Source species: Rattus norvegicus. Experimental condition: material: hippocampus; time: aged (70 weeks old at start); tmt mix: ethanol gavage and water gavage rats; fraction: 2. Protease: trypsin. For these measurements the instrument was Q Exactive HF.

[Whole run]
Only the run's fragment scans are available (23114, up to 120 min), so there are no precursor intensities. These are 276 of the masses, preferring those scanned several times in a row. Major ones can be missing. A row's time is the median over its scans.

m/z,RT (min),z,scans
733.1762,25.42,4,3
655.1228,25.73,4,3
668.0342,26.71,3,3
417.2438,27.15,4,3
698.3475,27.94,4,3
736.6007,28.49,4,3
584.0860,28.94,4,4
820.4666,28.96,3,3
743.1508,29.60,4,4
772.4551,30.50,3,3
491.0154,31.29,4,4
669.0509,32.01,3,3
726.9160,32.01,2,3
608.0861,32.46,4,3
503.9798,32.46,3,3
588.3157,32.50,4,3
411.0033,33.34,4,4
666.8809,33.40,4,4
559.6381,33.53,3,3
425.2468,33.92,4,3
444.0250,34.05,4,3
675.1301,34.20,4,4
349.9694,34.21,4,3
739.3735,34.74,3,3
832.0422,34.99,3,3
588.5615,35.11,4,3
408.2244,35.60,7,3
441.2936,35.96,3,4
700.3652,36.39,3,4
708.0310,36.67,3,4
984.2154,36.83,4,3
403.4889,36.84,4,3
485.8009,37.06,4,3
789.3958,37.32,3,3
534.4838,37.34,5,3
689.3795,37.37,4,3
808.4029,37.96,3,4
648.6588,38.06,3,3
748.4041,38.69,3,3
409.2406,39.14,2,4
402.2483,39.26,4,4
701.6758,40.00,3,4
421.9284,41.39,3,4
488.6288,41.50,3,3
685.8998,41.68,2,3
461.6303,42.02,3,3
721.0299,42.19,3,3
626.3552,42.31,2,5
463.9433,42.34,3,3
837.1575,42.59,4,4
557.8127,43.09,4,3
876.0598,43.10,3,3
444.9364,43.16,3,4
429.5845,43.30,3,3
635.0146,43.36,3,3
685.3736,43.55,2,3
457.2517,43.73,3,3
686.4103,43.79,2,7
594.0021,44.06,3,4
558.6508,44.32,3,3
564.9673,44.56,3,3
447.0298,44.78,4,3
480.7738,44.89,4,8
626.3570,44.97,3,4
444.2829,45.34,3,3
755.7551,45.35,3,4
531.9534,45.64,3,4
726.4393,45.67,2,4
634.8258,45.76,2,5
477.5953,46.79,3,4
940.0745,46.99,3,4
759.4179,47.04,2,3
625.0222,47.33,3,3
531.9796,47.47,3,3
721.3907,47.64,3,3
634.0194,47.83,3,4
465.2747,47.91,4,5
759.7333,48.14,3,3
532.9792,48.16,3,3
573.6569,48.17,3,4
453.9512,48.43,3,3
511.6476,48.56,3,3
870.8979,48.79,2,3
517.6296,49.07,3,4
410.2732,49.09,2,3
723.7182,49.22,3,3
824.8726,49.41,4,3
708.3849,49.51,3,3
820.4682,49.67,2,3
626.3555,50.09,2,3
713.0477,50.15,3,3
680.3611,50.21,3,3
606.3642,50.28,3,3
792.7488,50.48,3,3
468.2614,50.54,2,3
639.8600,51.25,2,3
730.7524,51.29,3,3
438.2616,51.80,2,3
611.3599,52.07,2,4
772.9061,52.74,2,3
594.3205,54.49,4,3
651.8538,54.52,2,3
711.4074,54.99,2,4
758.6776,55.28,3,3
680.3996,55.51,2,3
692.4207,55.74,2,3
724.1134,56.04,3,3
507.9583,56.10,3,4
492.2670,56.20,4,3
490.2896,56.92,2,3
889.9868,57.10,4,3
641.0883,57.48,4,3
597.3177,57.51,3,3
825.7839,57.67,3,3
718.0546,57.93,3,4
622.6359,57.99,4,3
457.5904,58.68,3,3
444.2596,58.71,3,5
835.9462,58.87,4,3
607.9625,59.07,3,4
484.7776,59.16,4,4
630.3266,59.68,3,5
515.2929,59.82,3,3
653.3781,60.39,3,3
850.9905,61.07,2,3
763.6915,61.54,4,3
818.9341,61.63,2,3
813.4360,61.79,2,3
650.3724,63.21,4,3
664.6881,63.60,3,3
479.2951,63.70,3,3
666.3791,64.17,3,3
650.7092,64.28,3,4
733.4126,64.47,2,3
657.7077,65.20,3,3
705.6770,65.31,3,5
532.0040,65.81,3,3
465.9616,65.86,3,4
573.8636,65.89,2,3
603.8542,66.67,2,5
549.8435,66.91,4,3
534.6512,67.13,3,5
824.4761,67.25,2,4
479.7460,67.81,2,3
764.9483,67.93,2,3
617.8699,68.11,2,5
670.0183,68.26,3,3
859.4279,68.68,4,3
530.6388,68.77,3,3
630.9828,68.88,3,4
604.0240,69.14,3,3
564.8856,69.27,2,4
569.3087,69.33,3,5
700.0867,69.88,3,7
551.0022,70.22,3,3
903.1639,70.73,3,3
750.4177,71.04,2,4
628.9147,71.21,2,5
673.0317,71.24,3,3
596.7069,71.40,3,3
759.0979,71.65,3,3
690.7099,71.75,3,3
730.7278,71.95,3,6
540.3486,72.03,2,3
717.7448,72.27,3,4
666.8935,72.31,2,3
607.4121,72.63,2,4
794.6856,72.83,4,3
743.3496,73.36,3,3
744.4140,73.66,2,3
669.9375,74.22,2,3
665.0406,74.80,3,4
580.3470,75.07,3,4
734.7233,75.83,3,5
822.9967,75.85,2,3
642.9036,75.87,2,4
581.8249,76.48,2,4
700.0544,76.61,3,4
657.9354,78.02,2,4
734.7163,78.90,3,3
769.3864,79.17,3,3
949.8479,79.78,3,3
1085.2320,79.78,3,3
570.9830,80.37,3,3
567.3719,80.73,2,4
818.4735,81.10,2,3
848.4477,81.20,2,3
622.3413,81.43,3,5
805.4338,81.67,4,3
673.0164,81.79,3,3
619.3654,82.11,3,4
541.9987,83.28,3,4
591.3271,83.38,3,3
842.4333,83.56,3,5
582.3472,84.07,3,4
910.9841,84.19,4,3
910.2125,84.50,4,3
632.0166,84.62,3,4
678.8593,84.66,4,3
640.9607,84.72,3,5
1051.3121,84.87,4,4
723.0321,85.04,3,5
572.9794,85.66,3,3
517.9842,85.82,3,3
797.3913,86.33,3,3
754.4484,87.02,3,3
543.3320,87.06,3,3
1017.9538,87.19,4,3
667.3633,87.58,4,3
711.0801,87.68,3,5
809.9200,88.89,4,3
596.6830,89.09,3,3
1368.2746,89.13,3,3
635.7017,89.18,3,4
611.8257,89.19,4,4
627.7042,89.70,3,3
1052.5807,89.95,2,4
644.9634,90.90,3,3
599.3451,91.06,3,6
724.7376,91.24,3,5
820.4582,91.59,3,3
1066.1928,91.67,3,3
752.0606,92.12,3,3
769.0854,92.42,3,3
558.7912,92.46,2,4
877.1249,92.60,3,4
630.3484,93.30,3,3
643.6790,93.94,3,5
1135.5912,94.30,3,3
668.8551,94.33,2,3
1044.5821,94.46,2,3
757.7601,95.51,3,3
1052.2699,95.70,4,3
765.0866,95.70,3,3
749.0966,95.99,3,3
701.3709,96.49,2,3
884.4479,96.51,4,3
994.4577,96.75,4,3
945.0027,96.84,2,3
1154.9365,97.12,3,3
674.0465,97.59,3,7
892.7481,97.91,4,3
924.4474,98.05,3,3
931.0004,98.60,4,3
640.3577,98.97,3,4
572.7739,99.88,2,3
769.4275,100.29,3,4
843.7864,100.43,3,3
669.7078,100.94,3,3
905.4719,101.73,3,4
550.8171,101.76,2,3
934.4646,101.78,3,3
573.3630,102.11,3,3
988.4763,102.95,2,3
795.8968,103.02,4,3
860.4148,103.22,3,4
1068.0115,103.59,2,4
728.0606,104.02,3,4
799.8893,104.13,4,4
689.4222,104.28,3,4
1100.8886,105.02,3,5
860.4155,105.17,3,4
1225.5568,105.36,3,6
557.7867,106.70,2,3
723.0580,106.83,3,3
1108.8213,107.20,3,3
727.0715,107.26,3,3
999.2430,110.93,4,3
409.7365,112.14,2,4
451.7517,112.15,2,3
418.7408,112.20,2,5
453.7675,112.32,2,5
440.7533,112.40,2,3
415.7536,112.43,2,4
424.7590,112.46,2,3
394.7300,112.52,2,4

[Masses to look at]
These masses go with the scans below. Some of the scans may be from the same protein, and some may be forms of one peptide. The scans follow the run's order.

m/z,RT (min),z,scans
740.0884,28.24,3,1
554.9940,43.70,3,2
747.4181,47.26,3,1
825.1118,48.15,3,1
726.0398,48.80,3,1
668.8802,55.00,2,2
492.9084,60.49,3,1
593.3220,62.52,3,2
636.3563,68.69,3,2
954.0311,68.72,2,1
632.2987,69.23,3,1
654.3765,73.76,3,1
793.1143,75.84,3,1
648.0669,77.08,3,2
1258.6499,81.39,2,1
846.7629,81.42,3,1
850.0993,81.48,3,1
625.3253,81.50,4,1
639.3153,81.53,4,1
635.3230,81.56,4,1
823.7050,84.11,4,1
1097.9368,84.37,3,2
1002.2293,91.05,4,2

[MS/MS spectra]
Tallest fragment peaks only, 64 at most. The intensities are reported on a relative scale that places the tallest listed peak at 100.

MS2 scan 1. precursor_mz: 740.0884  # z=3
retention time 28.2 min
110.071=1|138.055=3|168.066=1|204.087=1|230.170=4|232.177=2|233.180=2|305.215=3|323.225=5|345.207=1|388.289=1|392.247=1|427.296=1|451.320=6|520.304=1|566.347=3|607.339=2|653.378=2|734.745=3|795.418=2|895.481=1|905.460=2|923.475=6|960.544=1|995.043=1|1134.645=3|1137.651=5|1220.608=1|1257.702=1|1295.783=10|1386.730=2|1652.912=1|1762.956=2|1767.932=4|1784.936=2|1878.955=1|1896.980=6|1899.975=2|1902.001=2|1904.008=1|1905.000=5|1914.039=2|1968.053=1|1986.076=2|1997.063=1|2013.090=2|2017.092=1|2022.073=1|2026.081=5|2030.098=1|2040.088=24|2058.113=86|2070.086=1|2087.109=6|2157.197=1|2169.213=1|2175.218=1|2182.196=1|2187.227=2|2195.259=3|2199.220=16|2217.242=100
Interpreted peaks: 451.320: y1 +K[+304.2071] | 566.347: y2 +D | 1295.783: y6 | 392.247: b1 +[+304.2071]-S | 520.304: b2 +Q | 607.339: b3 +S | 795.418: b5 +ST | 923.475: b6 +Q | 1220.608: b9 +PAE | 1652.912: b10 +K[+304.2071] | 1767.932: b11 +D | 905.460: b6-H2O | 895.481: a6 | 305.215: intact tag
Call: [+304.2071]-SQSSTQPAEK[+304.2071]DK[+304.2071] (90%)
Protein: Serine/threonine-protein phosphatase 1 regulatory subunit 10 (Ppp1r10, O55000)

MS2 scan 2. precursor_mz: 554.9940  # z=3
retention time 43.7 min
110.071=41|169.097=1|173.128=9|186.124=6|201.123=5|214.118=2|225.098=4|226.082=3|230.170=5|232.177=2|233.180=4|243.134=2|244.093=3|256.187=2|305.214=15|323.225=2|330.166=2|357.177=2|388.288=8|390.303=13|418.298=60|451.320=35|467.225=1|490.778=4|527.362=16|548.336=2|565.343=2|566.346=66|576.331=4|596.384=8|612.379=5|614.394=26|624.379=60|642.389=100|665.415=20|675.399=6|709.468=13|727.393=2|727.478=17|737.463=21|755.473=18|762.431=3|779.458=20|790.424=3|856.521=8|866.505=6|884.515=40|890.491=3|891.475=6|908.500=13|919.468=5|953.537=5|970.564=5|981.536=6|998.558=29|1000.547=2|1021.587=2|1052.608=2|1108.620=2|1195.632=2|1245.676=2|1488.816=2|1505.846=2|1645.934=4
Interpreted peaks: 451.320: y1 +K[+304.2071] | 566.346: y2 +D | 665.415: y3 +V | 779.458: y4 +N | 908.500: y5 +E | 1021.587: y6 +L | 1108.620: y7 +S | 1245.676: y8 +H | 418.298: b1 +[+304.2071]-I | 642.389: b3 +HS | 755.473: b4 +L | 884.515: b5 +E | 998.558: b6 +N | 548.336: y2-H2O | 762.431: y4-NH3 | 890.491: y5-H2O | 891.475: y5-NH3 | 624.379: b3-H2O | 737.463: b4-H2O | 866.505: b5-H2O | 981.536: b6-NH3 | 490.778: b6-H2O^2 | 1195.632: b8-NH3 | 390.303: a1 | 527.362: a2 | 614.394: a3 | 727.478: a4 | 856.521: a5 | 970.564: a6 | 173.128: internal-SL-CO | 186.124: internal-NV-CO | 201.123: internal-SL | 214.118: internal-NV | 225.098: internal-HS | 226.082: internal-EN-H2O | 243.134: internal-LE | 244.093: internal-EN | 330.166: internal-SLE | 357.177: internal-LEN | 467.225: internal-HSLE | 110.071: Imm-H | 305.214: intact tag
Call: [+304.2071]-IHSLENVDK[+304.2071] (99%)
Protein: Spectrin, beta, non-erythrocytic 4 (Sptbn4, A0A0G2K677)

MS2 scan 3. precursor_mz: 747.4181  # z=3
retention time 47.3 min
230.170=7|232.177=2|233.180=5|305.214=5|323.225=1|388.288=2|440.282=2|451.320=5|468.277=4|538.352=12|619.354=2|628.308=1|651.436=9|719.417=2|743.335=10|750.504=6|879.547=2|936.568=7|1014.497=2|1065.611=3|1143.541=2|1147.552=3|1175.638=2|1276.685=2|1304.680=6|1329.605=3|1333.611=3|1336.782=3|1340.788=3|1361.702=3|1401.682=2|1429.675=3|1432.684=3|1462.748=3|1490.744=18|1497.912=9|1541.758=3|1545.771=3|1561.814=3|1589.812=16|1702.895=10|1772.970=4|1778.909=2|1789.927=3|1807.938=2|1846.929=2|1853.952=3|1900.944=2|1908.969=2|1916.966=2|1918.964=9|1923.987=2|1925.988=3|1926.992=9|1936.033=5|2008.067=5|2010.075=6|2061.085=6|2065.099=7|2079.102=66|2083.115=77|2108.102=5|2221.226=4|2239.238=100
Interpreted peaks: 451.320: y1 +K[+304.2071] | 538.352: y2 +S | 651.436: y3 +I | 750.504: y4 +V | 879.547: y5 +E | 936.568: y6 +G | 1065.611: y7 +E | 1497.912: y8 +K[+304.2071] | 1772.970: y10 +C[+57.0215]D | 468.277: b1 +[+304.2071]-Y | 628.308: b2 +C[+57.0215] | 743.335: b3 +D | 1175.638: b4 +K[+304.2071] | 1304.680: b5 +E | 1361.702: b6 +G | 1490.744: b7 +E | 1589.812: b8 +V | 1702.895: b9 +I | 1789.927: b10 +S | 1276.685: a5 | 1462.748: a7 | 1561.814: a8 | 305.214: intact tag
Call: [+304.2071]-YC[+57.0215]DK[+304.2071]EGEVISK[+304.2071] (99%)
Protein: Voltage-dependent L-type calcium channel subunit beta-2 (Cacnb2, Q8VGC3)

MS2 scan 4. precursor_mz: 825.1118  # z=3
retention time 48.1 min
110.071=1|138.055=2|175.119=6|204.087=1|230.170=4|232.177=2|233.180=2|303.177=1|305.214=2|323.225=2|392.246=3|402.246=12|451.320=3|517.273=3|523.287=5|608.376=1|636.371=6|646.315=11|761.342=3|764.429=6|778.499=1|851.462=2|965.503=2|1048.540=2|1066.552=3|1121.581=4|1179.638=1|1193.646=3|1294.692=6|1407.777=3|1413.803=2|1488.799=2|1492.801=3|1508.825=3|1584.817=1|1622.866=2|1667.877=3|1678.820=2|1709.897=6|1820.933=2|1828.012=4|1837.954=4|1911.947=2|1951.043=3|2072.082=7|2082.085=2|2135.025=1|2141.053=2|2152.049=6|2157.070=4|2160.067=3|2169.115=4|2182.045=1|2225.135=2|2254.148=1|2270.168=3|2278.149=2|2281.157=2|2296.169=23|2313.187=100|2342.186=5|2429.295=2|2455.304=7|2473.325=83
Interpreted peaks: 175.119: y1 +R | 303.177: y2 +Q | 402.246: y3 +V | 517.273: y4 +D | 646.315: y5 +E | 761.342: y6 +D | 1193.646: y7 +K[+304.2071] | 1294.692: y8 +T | 1407.777: y9 +L | 1508.825: y10 +T | 1622.866: y11 +N | 1709.897: y12 +S | 1837.954: y13 +Q | 1951.043: y14 +I | 2082.085: y15 +M | 392.246: b1 +[+304.2071]-S | 523.287: b2 +M | 636.371: b3 +I | 764.429: b4 +Q | 851.462: b5 +S | 965.503: b6 +N | 1066.552: b7 +T | 1179.638: b8 +L | 1828.012: b11 +TK[+304.2071]D | 2072.082: b13 +ED | 1820.933: y13-NH3 | 1048.540: b7-H2O | 608.376: a3 | 2473.325: parent | 305.214: intact tag
Call: [+304.2071]-SMIQSNTLTK[+304.2071]DEDVQR (99%)
Protein: Serine/threonine-protein kinase MRCK beta (Cdc42bpb, Q7TT49)

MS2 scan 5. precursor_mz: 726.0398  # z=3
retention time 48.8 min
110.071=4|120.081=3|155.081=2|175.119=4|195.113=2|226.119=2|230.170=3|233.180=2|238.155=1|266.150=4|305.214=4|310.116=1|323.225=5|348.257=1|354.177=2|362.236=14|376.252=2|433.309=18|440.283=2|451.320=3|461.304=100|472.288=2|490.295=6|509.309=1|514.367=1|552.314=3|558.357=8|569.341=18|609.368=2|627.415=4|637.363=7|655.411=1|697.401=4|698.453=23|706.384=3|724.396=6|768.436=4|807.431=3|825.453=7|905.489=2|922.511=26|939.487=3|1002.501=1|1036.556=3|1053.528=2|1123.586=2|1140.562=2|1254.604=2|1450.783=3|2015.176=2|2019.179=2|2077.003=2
Interpreted peaks: 175.119: y1 +R | 472.288: y4 +PSL | 569.341: y5 +P | 697.401: y6 +Q | 768.436: y7 +A | 922.511: y9 +PG | 1036.556: y10 +N | 1123.586: y11 +S | 376.252: b1 +[+304.2071]-A | 490.295: b2 +N | 637.363: b3 +F | 724.396: b4 +S | 939.487: b6 +TN | 1053.528: b7 +N | 1140.562: b8 +S | 1254.604: b9 +N | 552.314: y5-NH3 | 905.489: y9-NH3 | 706.384: b4-H2O | 807.431: b5-H2O | 348.257: a1 | 609.368: a3 | 226.119: internal-PGA | 354.177: internal-PGAQ | 120.081: Imm-F | 305.214: intact tag
Call: [+304.2071]-ANFSTNNSNPGAQPPSLR (99%)
Protein: Activated CDC42 kinase 1 (Tnk2, Q5U2X5)

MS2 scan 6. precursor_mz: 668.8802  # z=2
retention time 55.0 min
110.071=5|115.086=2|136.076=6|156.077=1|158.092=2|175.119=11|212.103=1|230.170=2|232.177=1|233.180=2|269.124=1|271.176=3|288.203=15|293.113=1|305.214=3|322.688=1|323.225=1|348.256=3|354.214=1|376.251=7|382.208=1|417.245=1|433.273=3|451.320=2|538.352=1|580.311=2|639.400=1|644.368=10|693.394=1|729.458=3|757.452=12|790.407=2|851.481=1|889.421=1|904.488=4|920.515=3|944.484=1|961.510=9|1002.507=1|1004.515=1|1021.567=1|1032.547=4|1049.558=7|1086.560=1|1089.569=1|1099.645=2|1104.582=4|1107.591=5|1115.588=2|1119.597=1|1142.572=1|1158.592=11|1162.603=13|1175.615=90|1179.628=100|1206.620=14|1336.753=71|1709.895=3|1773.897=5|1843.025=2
Interpreted peaks: 175.119: y1 +R | 288.203: y2 +L | 417.245: y3 +E | 580.311: y4 +Y | 693.394: y5 +I | 904.488: y7 +PN | 961.510: y8 +G | 376.251: b1 +[+304.2071]-A | 433.273: b2 +G | 644.368: b4 +PN | 757.452: b5 +I | 920.515: b6 +Y | 1049.558: b7 +E | 158.092: y1-NH3 | 271.176: y2-NH3 | 790.407: y6-NH3 | 944.484: y8-NH3 | 348.256: a1 | 729.458: a5 | 1021.567: a7 | 1336.753: parent | 269.124: internal-GPN | 382.208: internal-GPNI | 136.076: Imm-Y | 305.214: intact tag
Call: [+304.2071]-AGPNIYELR (99%)
Protein: Nipsnap homolog 1 (Nipsnap1, A0A8I6ALY8)

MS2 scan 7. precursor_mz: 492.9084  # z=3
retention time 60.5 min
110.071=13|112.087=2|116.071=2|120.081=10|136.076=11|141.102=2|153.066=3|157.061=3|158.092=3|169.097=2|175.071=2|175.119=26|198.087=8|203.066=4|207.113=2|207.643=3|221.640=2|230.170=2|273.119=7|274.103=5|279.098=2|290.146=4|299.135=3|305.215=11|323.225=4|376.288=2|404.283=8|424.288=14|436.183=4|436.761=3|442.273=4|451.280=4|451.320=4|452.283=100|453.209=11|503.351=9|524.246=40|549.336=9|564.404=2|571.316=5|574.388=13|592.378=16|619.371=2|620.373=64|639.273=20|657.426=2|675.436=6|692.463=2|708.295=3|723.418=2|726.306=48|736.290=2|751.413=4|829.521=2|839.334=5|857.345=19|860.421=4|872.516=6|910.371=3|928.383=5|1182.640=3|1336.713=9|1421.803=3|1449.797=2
Interpreted peaks: 175.119: y1 +R | 290.146: y2 +D | 453.209: y3 +Y | 524.246: y4 +A | 639.273: y5 +D | 726.306: y6 +S | 857.345: y7 +M | 928.383: y8 +A | 452.283: b1 +[+304.2071]-F | 549.336: b2 +P | 620.373: b3 +A | 751.413: b4 +M | 158.092: y1-NH3 | 273.119: y2-NH3 | 436.183: y3-NH3 | 708.295: y6-H2O | 839.334: y7-H2O | 910.371: y8-H2O | 424.288: a1 | 592.378: a3 | 723.418: a4 | 141.102: internal-PA-CO | 169.097: internal-PA | 175.071: internal-SD-CO | 203.066: internal-SD | 274.103: internal-SDA | 279.098: internal-YD | 112.087: Imm-R-NH3 | 120.081: Imm-F | 136.076: Imm-Y | 305.215: intact tag
Call: [+304.2071]-FPAMSDAYDR (99%)
Protein: Purine nucleoside phosphorylase (Pnp, P85973)

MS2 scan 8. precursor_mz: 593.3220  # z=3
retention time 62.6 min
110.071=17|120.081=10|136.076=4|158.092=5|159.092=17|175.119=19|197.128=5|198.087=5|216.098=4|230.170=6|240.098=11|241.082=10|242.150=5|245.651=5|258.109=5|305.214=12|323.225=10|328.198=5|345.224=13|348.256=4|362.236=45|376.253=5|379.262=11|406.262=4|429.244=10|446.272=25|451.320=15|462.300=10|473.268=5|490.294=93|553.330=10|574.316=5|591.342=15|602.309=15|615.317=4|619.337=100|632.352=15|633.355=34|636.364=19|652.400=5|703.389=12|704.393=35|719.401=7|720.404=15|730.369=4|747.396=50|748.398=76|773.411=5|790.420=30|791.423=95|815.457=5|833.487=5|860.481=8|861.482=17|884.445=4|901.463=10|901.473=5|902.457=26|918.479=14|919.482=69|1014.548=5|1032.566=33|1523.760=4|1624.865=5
Interpreted peaks: 175.119: y1 +R | 345.224: y3 +GL | 446.272: y4 +T | 632.352: y5 +W | 703.389: y6 +A | 790.420: y7 +S | 918.479: y8 +Q | 362.236: b1 +[+304.2071]-G | 490.294: b2 +Q | 619.337: b3 +E | 747.396: b4 +Q | 860.481: b5 +L | 158.092: y1-NH3 | 328.198: y3-NH3 | 429.244: y4-NH3 | 473.268: b2-NH3 | 602.309: b3-NH3 | 730.369: b4-NH3 | 462.300: a2 | 591.342: a3 | 719.401: a4 | 198.087: internal-QS-H2O | 216.098: internal-QS | 240.098: internal-QE-H2O | 242.150: internal-QL | 258.109: internal-QE | 159.092: Imm-W | 305.214: intact tag
Call: [+304.2071]-GQEQLQSAWTGLR (99%)
Protein: Spectrin, beta, non-erythrocytic 4 (Sptbn4, A0A0G2K677)

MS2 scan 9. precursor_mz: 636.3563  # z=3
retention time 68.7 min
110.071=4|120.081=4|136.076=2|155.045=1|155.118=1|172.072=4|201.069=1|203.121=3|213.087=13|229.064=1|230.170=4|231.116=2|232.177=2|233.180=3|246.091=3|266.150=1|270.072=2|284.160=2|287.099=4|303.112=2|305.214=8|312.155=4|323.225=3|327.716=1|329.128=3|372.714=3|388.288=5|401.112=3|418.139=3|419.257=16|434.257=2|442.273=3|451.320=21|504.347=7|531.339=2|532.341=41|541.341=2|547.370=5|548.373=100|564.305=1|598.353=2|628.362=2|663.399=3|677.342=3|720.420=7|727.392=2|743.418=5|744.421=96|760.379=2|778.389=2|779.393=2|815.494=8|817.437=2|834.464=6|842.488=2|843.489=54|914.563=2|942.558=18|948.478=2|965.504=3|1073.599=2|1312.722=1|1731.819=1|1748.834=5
Interpreted peaks: 451.320: y1 +K[+304.2071] | 548.373: y2 +P | 663.399: y3 +D | 720.420: y4 +G | 834.464: y5 +N | 965.504: y6 +M | 419.257: b1 +[+304.2071]-N | 532.341: b2 +L | 744.421: b4 +PD | 843.489: b5 +V | 942.558: b6 +V | 1073.599: b7 +M | 817.437: y5-NH3 | 948.478: y6-NH3 | 727.392: b4-NH3 | 504.347: a2 | 815.494: a5 | 914.563: a6 | 172.072: internal-NG | 203.121: internal-VM-CO | 213.087: internal-PD | 231.116: internal-VM | 246.091: internal-MN | 287.099: internal-NGD | 303.112: internal-MNG | 312.155: internal-PDV | 418.139: internal-MNGD | 305.214: intact tag
Call: [+304.2071]-NLPDVVMNGDPK[+304.2071] (99%)
Protein: Cysteine desulfurase (Nfs1, Q99P39)

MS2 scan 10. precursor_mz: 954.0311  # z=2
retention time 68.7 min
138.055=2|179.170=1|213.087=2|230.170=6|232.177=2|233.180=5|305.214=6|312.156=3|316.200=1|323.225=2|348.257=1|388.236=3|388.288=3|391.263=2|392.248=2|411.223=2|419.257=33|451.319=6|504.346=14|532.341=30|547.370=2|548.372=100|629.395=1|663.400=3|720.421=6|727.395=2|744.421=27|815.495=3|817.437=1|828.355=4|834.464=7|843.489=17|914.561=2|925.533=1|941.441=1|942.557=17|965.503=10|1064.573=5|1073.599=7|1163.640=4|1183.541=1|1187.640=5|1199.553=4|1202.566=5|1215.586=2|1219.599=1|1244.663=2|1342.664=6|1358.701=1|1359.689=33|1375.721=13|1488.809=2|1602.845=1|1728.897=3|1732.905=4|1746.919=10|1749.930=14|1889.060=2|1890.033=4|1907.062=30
The same neutral mass as scan 9, at another charge and at about the same time. The peaks in common include scan 9's b6, b7, y1, y2, y3, y4, y5 and y6.
Interpreted peaks: 451.319: y1 +K[+304.2071] | 548.372: y2 +P | 663.400: y3 +D | 720.421: y4 +G | 834.464: y5 +N | 965.503: y6 +M | 1064.573: y7 +V | 1163.640: y8 +V | 1375.721: y10 +PD | 1488.809: y11 +L | 419.257: b1 +[+304.2071]-N | 532.341: b2 +L | 629.395: b3 +P | 744.421: b4 +D | 843.489: b5 +V | 942.557: b6 +V | 1073.599: b7 +M | 1187.640: b8 +N | 1244.663: b9 +G | 1359.689: b10 +D | 817.437: y5-NH3 | 1358.701: y10-NH3 | 727.395: b4-NH3 | 925.533: b6-NH3 | 1342.664: b10-NH3 | 391.263: a1 | 504.346: a2 | 815.495: a5 | 914.561: a6 | 1907.062: parent | 213.087: internal-PD | 312.156: internal-PDV | 411.223: internal-PDVV | 305.214: intact tag
Call: [+304.2071]-NLPDVVMNGDPK[+304.2071] (99%)
Protein: Cysteine desulfurase (Nfs1, Q99P39)

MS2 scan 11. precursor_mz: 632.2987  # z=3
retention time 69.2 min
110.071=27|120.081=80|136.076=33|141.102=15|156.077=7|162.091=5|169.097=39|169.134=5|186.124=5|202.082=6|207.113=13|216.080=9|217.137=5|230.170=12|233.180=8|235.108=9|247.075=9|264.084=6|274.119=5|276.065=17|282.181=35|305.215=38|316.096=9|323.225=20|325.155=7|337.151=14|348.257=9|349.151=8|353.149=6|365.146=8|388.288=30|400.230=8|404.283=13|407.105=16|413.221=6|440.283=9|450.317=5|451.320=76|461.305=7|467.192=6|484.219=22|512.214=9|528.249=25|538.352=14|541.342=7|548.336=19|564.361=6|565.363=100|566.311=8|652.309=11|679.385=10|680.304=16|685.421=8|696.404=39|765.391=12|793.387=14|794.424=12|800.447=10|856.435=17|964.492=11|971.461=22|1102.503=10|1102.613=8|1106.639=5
Interpreted peaks: 451.320: y1 +K[+304.2071] | 565.363: y2 +N | 696.404: y3 +M | 856.435: y4 +C[+57.0215] | 971.461: y5 +D | 1102.503: y6 +M | 235.108: b2 +FS | 349.151: b4 +GG | 512.214: b5 +Y | 680.304: b7 +PA | 793.387: b8 +L | 548.336: y2-NH3 | 274.119: b3-H2O | 207.113: a2 | 484.219: a5 | 652.309: a7 | 765.391: a8 | 141.102: internal-PA-CO | 169.097: internal-PA | 202.082: internal-SGG | 247.075: internal-MD | 276.065: internal-DC[+57.0215] | 282.181: internal-PAL | 365.146: internal-SGGY | 407.105: internal-MDC[+57.0215] | 413.221: internal-PALM | 528.249: internal-PALMD | 120.081: Imm-F | 136.076: Imm-Y | 305.215: intact tag
Call: FSGGYPALMDC[+57.0215]MNK[+304.2071] (99%)
Protein: Nipsnap homolog 1 (Nipsnap1, A0A8I6ALY8)

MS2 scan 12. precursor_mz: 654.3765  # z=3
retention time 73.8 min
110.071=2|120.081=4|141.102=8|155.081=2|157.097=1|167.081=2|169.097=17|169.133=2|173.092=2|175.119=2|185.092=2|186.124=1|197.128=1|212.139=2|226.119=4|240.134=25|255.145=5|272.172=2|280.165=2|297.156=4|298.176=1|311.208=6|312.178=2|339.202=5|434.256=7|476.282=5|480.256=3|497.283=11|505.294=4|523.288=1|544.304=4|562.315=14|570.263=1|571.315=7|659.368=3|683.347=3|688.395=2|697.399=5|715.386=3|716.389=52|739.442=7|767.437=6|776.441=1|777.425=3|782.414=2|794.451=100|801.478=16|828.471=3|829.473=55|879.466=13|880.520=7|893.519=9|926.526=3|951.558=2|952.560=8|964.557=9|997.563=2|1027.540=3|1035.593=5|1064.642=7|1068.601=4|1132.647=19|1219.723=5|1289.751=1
Interpreted peaks: 175.119: y1 +R | 272.172: y2 +P | 497.283: y4 +PQ | 697.399: y6 +SL | 794.451: y7 +P | 893.519: y8 +V | 964.557: y9 +A | 1035.593: y10 +A | 1132.647: y11 +P | 434.256: b1 +[+304.2071]-E | 505.294: b2 +A | 562.315: b3 +G | 659.368: b4 +P | 716.389: b5 +G | 829.473: b6 +L | 926.526: b7 +P | 997.563: b8 +A | 1068.601: b9 +A | 255.145: y2-NH3 | 480.256: y4-NH3 | 776.441: y7-H2O | 777.425: y7-NH3 | 544.304: b3-H2O | 688.395: a5 | 801.478: a6 | 141.102: internal-PA-CO | 155.081: internal-GP | 157.097: internal-PS-CO | 167.081: internal-PS-H2O | 169.097: internal-PA | 169.133: internal-VP-CO | 185.092: internal-PS | 197.128: internal-VP | 226.119: internal-PQ | 240.134: internal-PAA | 280.165: internal-PSL-H2O | 298.176: internal-PSL | 339.202: internal-LPQ | 523.288: internal-PSLPQ
Call: [+304.2071]-EAGPGLPAAVPSLPQPR (99%)
Protein: Spectrin, beta, non-erythrocytic 4 (Sptbn4, A0A0G2K677)

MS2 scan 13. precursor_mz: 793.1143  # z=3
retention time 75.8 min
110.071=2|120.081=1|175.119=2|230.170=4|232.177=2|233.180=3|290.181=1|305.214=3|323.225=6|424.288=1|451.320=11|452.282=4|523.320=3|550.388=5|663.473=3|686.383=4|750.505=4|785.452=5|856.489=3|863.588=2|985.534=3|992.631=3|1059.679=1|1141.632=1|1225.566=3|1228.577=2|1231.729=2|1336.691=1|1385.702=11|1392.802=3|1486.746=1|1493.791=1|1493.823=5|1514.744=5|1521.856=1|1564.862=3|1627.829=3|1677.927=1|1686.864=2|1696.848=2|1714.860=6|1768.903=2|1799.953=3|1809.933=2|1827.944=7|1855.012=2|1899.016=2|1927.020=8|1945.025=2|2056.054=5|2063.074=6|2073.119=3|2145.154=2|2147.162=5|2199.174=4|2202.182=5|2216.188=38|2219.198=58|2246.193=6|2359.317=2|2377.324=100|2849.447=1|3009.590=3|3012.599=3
Interpreted peaks: 451.320: y1 +K[+304.2071] | 550.388: y2 +V | 663.473: y3 +L | 750.505: y4 +S | 863.588: y5 +L | 992.631: y6 +E | 1392.802: y9 +RED | 1521.856: y10 +E | 1855.012: y13 +YVA | 452.282: b1 +[+304.2071]-F | 523.320: b2 +A | 686.383: b3 +Y | 785.452: b4 +V | 856.489: b5 +A | 985.534: b6 +E | 1141.632: b7 +R | 1385.702: b9 +ED | 1514.744: b10 +E | 1627.829: b11 +L | 1714.860: b12 +S | 1827.944: b13 +L | 1927.020: b14 +V | 1696.848: b12-H2O | 1809.933: b13-H2O | 424.288: a1 | 1486.746: a10 | 1686.864: a12 | 1799.953: a13 | 1899.016: a14 | 2377.324: parent | 120.081: Imm-F | 305.214: intact tag
Call: [+304.2071]-FAYVAEREDELSLVK[+304.2071] (99%)
Protein: Cytoplasmic protein (Nck2, A6INR5)

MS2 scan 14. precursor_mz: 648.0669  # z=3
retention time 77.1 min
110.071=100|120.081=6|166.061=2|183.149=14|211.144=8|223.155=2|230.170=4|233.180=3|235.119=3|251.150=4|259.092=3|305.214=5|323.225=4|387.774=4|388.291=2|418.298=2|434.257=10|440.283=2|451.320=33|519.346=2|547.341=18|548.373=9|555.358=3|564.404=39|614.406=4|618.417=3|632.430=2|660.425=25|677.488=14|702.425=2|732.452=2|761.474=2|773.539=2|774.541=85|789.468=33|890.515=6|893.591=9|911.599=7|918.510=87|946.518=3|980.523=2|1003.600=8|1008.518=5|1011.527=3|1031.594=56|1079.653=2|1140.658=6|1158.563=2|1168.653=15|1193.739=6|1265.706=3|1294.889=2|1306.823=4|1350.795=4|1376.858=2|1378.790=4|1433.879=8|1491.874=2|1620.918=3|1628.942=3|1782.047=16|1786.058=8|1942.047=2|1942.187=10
Interpreted peaks: 451.320: y1 +K[+304.2071] | 564.404: y2 +I | 677.488: y3 +I | 774.541: y4 +P | 387.774: y4^2 | 911.599: y5 +H | 434.257: b1 +[+304.2071]-E | 547.341: b2 +L | 660.425: b3 +I | 789.468: b4 +E | 918.510: b5 +E | 1031.594: b6 +L | 1168.653: b7 +H | 1265.706: b8 +P | 1378.790: b9 +I | 1491.874: b10 +I | 519.346: a2 | 632.430: a3 | 761.474: a4 | 890.515: a5 | 1003.600: a6 | 1140.658: a7 | 1350.795: a9 | 1942.187: parent | 183.149: internal-PI-CO | 211.144: internal-PI | 223.155: internal-LH-CO | 235.119: internal-HP | 251.150: internal-LH | 259.092: internal-EE | 110.071: Imm-H | 305.214: intact tag
Call: [+304.2071]-ELIEELHPIIK[+304.2071] (99%)
Protein: FRY like transcription coactivator (Fryl, D3ZQY4)

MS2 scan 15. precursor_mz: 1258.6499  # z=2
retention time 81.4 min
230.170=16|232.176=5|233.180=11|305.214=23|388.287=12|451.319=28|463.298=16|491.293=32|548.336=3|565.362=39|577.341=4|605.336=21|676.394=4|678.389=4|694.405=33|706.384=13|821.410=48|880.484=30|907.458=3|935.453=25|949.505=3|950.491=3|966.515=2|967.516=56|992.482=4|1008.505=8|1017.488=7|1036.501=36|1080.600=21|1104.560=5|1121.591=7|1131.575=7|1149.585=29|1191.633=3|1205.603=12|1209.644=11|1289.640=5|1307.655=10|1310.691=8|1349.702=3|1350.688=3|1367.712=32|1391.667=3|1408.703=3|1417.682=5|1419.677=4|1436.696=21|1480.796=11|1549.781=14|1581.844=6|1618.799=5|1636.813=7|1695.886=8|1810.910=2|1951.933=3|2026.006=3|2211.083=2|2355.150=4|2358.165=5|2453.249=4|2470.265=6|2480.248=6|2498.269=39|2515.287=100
Interpreted peaks: 451.319: y1 +K[+304.2071] | 565.362: y2 +N | 694.405: y3 +E | 880.484: y4 +W | 967.516: y5 +S | 1080.600: y6 +I | 1209.644: y7 +E | 1310.691: y8 +T | 1367.712: y9 +G | 1480.796: y10 +L | 1581.844: y11 +T | 1695.886: y12 +N | 1810.910: y13 +D | 2026.006: y15 +NT | 491.293: b1 +[+304.2071]-W | 605.336: b2 +N | 706.384: b3 +T | 821.410: b4 +D | 935.453: b5 +N | 1036.501: b6 +T | 1149.585: b7 +L | 1307.655: b9 +GT | 1436.696: b10 +E | 1549.781: b11 +I | 1636.813: b12 +S | 1951.933: b14 +WE | 548.336: y2-NH3 | 676.394: y3-H2O | 949.505: y5-H2O | 950.491: y5-NH3 | 1191.633: y7-H2O | 1349.702: y9-H2O | 1350.688: y9-NH3 | 1131.575: b7-H2O | 1289.640: b9-H2O | 1419.677: b10-NH3 | 1618.799: b12-H2O | 463.298: a1 | 577.341: a2 | 678.389: a3 | 907.458: a5 | 1008.505: a6 | 1121.591: a7 | 1408.703: a10 | 305.214: intact tag
Call: [+304.2071]-WNTDNTLGTEISWENK[+304.2071] (99%)
Protein: Non-selective voltage-gated ion channel VDAC3 (Vdac3, Q9R1Z0)

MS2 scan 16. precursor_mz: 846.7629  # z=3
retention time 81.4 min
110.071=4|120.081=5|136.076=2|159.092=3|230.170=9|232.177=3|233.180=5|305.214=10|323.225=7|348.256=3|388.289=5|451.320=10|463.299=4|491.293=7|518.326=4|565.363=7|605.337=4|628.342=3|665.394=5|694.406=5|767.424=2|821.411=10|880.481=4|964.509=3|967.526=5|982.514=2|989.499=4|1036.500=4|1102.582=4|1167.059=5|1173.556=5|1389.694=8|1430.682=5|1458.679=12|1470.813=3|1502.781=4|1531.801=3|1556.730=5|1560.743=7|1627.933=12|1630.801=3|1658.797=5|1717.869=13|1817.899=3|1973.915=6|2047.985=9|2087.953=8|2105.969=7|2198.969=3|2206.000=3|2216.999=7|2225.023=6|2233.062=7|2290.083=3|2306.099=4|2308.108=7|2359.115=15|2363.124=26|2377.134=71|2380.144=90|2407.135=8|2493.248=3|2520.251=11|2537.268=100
Against scan 15, this peptide measures about 21.98 Da heavier. Recurring here: scan 15's b1, b2, b4, b6, y1, y2, y3 and y4. Moved by the same mass: that scan's b10 to 1458.679, b12 to 1658.797, b14 to 1973.915, y9 to 1389.694, y10 to 1502.781.
Interpreted peaks: 451.320: y1 +K[+304.2071] | 565.363: y2 +N | 694.406: y3 +E | 880.481: y4 +W | 1389.694: y9 | 1502.781: y10 +L | 1717.869: y12 +NT | 2047.985: y15 +NTD | 491.293: b1 +[+304.2071]-W | 605.337: b2 +N | 821.411: b4 +TD | 1036.500: b6 +NT | 1458.679: b10 | 1658.797: b12 +IS | 1973.915: b14 +WE | 2087.953: b15 +N | 463.299: a1 | 1430.682: a10 | 1630.801: a12 | 159.092: Imm-W | 305.214: intact tag
Call: [+304.2071]-WNTDNTLGTEISWENK[+304.2071] with a sodium ion in place of a proton (+21.982 Da) (unlocalised) (90%)
Protein: Non-selective voltage-gated ion channel VDAC3 (Vdac3, Q9R1Z0)

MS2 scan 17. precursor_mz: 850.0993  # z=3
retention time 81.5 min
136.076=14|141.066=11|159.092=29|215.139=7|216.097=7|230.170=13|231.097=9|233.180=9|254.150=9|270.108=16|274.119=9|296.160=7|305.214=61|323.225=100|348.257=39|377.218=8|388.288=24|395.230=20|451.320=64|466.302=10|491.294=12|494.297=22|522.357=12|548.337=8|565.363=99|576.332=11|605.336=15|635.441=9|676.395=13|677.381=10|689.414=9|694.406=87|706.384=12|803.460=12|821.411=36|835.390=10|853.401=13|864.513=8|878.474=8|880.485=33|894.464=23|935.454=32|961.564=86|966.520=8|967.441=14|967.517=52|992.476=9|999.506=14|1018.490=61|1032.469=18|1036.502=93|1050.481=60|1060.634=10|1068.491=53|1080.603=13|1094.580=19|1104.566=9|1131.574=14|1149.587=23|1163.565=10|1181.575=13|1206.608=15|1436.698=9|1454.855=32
Interpreted peaks: none made
Call: unassigned

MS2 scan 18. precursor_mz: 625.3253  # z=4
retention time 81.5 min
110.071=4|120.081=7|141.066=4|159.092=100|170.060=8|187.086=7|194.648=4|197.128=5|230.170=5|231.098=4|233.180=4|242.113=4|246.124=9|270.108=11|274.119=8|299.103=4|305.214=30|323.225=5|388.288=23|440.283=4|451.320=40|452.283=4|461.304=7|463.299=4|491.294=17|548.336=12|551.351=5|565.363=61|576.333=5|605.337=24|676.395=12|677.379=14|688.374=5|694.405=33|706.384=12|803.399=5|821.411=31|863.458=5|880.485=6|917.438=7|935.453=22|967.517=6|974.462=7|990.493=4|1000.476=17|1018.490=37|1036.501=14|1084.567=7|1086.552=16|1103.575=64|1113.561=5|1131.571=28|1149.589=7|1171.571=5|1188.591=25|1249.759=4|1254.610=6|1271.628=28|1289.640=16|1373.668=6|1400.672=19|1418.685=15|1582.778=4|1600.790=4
Interpreted peaks: none made
Call: no peptide assigned

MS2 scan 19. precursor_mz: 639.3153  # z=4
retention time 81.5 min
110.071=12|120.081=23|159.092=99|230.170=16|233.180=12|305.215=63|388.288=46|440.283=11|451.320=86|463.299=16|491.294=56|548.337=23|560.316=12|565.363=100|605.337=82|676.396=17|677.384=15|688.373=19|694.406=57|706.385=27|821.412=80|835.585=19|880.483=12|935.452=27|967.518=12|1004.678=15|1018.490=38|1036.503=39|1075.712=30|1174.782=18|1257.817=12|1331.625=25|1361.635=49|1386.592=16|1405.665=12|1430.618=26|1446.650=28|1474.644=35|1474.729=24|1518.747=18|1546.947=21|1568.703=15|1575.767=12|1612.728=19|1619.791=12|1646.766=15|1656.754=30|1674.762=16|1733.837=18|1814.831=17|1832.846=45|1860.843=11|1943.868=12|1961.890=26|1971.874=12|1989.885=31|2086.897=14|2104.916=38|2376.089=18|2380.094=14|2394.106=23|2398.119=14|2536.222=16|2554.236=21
Against scan 15, the neutral mass is about 37.95 Da heavier. Recurring here: that scan's b4, b5, b6, y1, y2, y3, y4 and y5. Shifted by that mass: scan 15's b10 to 1474.644, b12 to 1674.762, b14 to 1989.885, y9 to 1405.665, y10 to 1518.747.
Interpreted peaks: 451.320: y1 +K[+304.2071] | 565.363: y2 +N | 694.406: y3 +E | 880.483: y4 +W | 967.518: y5 +S | 1405.665: y9 | 1518.747: y10 +L | 1619.791: y11 +T | 1733.837: y12 +N | 491.294: b1 +[+304.2071]-W | 605.337: b2 +N | 706.385: b3 +T | 821.412: b4 +D | 935.452: b5 +N | 1036.503: b6 +T | 1474.644: b10 | 1674.762: b12 +IS | 1860.843: b13 +W | 1989.885: b14 +E | 548.337: y2-NH3 | 676.396: y3-H2O | 677.384: y3-NH3 | 688.373: b3-H2O | 1018.490: b6-H2O | 1656.754: b12-H2O | 1971.874: b14-H2O | 2086.897: b15-NH3 | 463.299: a1 | 1446.650: a10 | 1646.766: a12 | 1832.846: a13 | 1961.890: a14 | 2554.236: parent | 159.092: Imm-W | 305.215: intact tag
Call: [+304.2071]-WNTDNTLGTEISWENK[+304.2071] with a calcium ion in place of two protons (+37.947 Da) (unlocalised) (90%)
Protein: Non-selective voltage-gated ion channel VDAC3 (Vdac3, Q9R1Z0)

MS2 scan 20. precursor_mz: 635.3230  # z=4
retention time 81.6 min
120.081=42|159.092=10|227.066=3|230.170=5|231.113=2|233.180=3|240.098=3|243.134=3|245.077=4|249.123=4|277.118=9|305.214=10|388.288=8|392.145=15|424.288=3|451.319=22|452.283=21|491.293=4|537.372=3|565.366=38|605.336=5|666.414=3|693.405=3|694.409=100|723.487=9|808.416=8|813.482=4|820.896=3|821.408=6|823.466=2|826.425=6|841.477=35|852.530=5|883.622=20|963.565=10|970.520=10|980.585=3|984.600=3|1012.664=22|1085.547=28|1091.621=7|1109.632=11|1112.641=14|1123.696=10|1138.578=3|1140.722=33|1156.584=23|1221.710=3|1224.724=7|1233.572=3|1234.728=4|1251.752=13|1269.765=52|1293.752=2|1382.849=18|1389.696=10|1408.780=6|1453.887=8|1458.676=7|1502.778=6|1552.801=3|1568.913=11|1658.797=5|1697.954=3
The same neutral mass as scan 16, in a different charge state and at about the same time. Shared peaks include scan 16's b4, b10, b12, y1, y2, y3, y9 and y10.
Interpreted peaks: 451.319: y1 +K[+304.2071] | 565.366: y2 +N | 694.409: y3 +E | 1389.696: y9 | 1502.778: y10 +L | 491.293: b1 +[+304.2071]-W | 605.336: b2 +N | 821.408: b4 +TD | 1458.676: b10 | 1658.797: b12 +IS | 159.092: Imm-W | 305.214: intact tag
Call: [+304.2071]-WNTDNTLGTEISWENK[+304.2071] + a sodium ion in place of a proton (+21.982 Da) (site open) (90%)
Protein: Non-selective voltage-gated ion channel VDAC3 (Vdac3, Q9R1Z0)

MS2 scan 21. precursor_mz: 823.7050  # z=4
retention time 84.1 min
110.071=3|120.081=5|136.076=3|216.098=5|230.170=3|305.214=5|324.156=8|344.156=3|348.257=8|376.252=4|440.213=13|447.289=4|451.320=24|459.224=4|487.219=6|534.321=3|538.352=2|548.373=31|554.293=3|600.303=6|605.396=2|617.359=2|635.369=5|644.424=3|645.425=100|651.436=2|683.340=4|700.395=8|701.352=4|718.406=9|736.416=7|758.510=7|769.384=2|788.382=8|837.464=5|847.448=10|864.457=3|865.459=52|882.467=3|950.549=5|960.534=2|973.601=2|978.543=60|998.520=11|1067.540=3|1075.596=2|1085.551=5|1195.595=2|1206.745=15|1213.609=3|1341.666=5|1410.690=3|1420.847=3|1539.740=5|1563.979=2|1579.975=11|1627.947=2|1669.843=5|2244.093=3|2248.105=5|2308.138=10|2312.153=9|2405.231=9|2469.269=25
Interpreted peaks: 451.320: y1 +K[+304.2071] | 548.373: y2 +P | 645.425: y3 +P | 758.510: y4 +L | 973.601: y6 +SQ | 376.252: b1 +[+304.2071]-A | 447.289: b2 +A | 534.321: b3 +S | 635.369: b4 +T | 736.416: b5 +T | 865.459: b6 +E | 978.543: b7 +L | 1075.596: b8 +P | 617.359: b4-H2O | 718.406: b5-H2O | 847.448: b6-H2O | 960.534: b7-H2O | 348.257: a1 | 837.464: a6 | 950.549: a7 | 216.098: internal-SQ | 324.156: internal-PPE | 344.156: internal-SQQ | 487.219: internal-PPEY | 554.293: internal-PLSQQ | 600.303: internal-PPEYL | 701.352: internal-PPEYLT | 136.076: Imm-Y | 305.214: intact tag
Call: [+304.2071]-AASTTELPPEYLTSPLSQQSQLPPK[+304.2071] (99%)
Protein: Hepatocyte growth factor-regulated tyrosine kinase substrate (Hgs, Q9JJ50)

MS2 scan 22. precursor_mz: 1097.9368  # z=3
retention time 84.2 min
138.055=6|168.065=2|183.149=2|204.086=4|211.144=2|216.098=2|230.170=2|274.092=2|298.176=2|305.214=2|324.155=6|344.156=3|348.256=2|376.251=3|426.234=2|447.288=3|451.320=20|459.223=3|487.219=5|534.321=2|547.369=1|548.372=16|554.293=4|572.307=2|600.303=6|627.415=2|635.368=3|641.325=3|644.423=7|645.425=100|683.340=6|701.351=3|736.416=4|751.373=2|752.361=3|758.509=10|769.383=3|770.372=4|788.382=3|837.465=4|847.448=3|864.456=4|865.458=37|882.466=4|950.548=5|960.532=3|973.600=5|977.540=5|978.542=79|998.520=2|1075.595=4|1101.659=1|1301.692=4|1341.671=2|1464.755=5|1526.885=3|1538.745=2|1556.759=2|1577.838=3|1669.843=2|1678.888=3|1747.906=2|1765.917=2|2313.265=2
The same neutral mass as scan 21, in a different charge state and at about the same time. Recurring here: that scan's b6, b7, b8, y1, y2, y3, y4 and y6.
Interpreted peaks: 451.320: y1 +K[+304.2071] | 548.372: y2 +P | 645.425: y3 +P | 758.509: y4 +L | 973.600: y6 +SQ | 1101.659: y7 +Q | 1526.885: y11 | 376.251: b1 +[+304.2071]-A | 447.288: b2 +A | 534.321: b3 +S | 635.368: b4 +T | 736.416: b5 +T | 865.458: b6 +E | 978.542: b7 +L | 1075.595: b8 +P | 1301.692: b10 +PE | 1464.755: b11 +Y | 1577.838: b12 +L | 1678.888: b13 +T | 1765.917: b14 +S | 627.415: y3-H2O | 847.448: b6-H2O | 960.532: b7-H2O | 1747.906: b14-H2O | 348.256: a1 | 837.465: a6 | 950.548: a7 | 183.149: internal-LP-CO | 211.144: internal-LP | 216.098: internal-SQ | 298.176: internal-SPL | 324.155: internal-PPE | 344.156: internal-SQQ | 426.234: internal-PLSQ | 487.219: internal-PPEY | 554.293: internal-PLSQQ | 600.303: internal-PPEYL | 641.325: internal-PLSQQS | 701.351: internal-PPEYLT | 305.214: intact tag
Call: [+304.2071]-AASTTELPPEYLTSPLSQQSQLPPK[+304.2071] (99%)
Protein: Hepatocyte growth factor-regulated tyrosine kinase substrate (Hgs, Q9JJ50)

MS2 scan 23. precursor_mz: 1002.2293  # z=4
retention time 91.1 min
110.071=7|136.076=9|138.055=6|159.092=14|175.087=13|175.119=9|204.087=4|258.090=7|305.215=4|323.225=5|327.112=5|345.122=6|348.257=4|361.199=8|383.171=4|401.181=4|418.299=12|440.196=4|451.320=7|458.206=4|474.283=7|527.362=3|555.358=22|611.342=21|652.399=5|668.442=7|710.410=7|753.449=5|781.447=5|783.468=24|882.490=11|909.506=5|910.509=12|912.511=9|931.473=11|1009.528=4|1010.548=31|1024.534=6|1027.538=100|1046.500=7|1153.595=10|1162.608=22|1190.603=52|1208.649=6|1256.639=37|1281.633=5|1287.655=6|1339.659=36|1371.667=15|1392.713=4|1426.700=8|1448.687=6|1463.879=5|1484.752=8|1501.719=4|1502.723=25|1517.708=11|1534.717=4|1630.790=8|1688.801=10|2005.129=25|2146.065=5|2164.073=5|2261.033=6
Interpreted peaks: 175.119: y1 +R | 361.199: y2 +W | 474.283: y3 +L | 611.342: y4 +H | 710.410: y5 +V | 781.447: y6 +A | 909.506: y7 +Q | 1024.534: y8 +D | 1281.633: y10 +EQ | 1501.719: y12 +YG | 418.299: b1 +[+304.2071]-L | 555.358: b2 +H | 668.442: b3 +L | 783.468: b4 +D | 912.511: b5 +E | 1027.538: b6 +D | 1190.603: b7 +Y | 1287.655: b8 +P | 1534.717: b10 +C[+57.0215]S | 1009.528: b6-H2O | 527.362: a2 | 1162.608: a7 | 258.090: internal-PC[+57.0215] | 327.112: internal-PC[+57.0215]S-H2O | 345.122: internal-PC[+57.0215]S | 458.206: internal-PC[+57.0215]SL | 110.071: Imm-H | 136.076: Imm-Y | 159.092: Imm-W | 305.215: intact tag
Call: [+304.2071]-LHLDEDYPC[+57.0215]SLVGNWNTWYGEQDQAVHLWR (99%)
Protein: Nipsnap homolog 1 (Nipsnap1, A0A8I6ALY8)

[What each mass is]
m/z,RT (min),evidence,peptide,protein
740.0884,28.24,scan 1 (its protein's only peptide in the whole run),[+304.2071]-SQSSTQPAEK[+304.2071]DK[+304.2071],Ppp1r10 (rests on one peptide)
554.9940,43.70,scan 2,[+304.2071]-IHSLENVDK[+304.2071],Sptbn4
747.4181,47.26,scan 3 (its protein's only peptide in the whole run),[+304.2071]-YC[+57.0215]DK[+304.2071]EGEVISK[+304.2071],Cacnb2 (rests on one peptide)
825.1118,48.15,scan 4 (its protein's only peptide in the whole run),[+304.2071]-SMIQSNTLTK[+304.2071]DEDVQR,Cdc42bpb (rests on one peptide)
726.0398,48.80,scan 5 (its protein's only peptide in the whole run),[+304.2071]-ANFSTNNSNPGAQPPSLR,Tnk2 (rests on one peptide)
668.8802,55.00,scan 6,[+304.2071]-AGPNIYELR,Nipsnap1
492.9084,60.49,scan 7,[+304.2071]-FPAMSDAYDR,Pnp
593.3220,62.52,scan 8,[+304.2071]-GQEQLQSAWTGLR,Sptbn4
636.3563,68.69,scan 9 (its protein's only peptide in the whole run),[+304.2071]-NLPDVVMNGDPK[+304.2071],Nfs1 (rests on one peptide)
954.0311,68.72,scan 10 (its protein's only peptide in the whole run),[+304.2071]-NLPDVVMNGDPK[+304.2071],Nfs1 (rests on one peptide)
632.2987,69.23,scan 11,FSGGYPALMDC[+57.0215]MNK[+304.2071],Nipsnap1
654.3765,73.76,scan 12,[+304.2071]-EAGPGLPAAVPSLPQPR,Sptbn4
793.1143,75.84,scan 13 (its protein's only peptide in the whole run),[+304.2071]-FAYVAEREDELSLVK[+304.2071],Nck2 (rests on one peptide)
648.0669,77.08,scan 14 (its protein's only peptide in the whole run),[+304.2071]-ELIEELHPIIK[+304.2071],Fryl (rests on one peptide)
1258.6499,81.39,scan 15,[+304.2071]-WNTDNTLGTEISWENK[+304.2071],Vdac3
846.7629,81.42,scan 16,[+304.2071]-WNTDNTLGTEISWENK[+304.2071] + a sodium ion in place of a proton (+21.982 Da) (site open),Vdac3
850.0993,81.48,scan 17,unknown,-
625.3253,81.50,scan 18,unknown,-
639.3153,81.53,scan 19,[+304.2071]-WNTDNTLGTEISWENK[+304.2071] with a calcium ion in place of two protons (+37.947 Da); the site is not settled,Vdac3
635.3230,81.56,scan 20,"[+304.2071]-WNTDNTLGTEISWENK[+304.2071] and a sodium ion in place of a proton (+21.982 Da), position not fixed by the fragments",Vdac3
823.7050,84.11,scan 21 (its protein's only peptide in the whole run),[+304.2071]-AASTTELPPEYLTSPLSQQSQLPPK[+304.2071],Hgs (rests on one peptide)
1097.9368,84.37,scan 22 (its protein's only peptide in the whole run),[+304.2071]-AASTTELPPEYLTSPLSQQSQLPPK[+304.2071],Hgs (rests on one peptide)
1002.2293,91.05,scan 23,[+304.2071]-LHLDEDYPC[+57.0215]SLVGNWNTWYGEQDQAVHLWR,Nipsnap1

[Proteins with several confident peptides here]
- Scans 2, 8 and 12: 3 peptides of Spectrin, beta, non-erythrocytic 4 (Sptbn4, A0A0G2K677). These scans cover residues 166-174, 1639-1651 and 2378-2394 of its 2609 residues.
- Scans 6, 11 and 23: 3 peptides of Nipsnap homolog 1 (Nipsnap1, A0A8I6ALY8). These scans cover residues 128-171 and 210-218 of its 314 residues.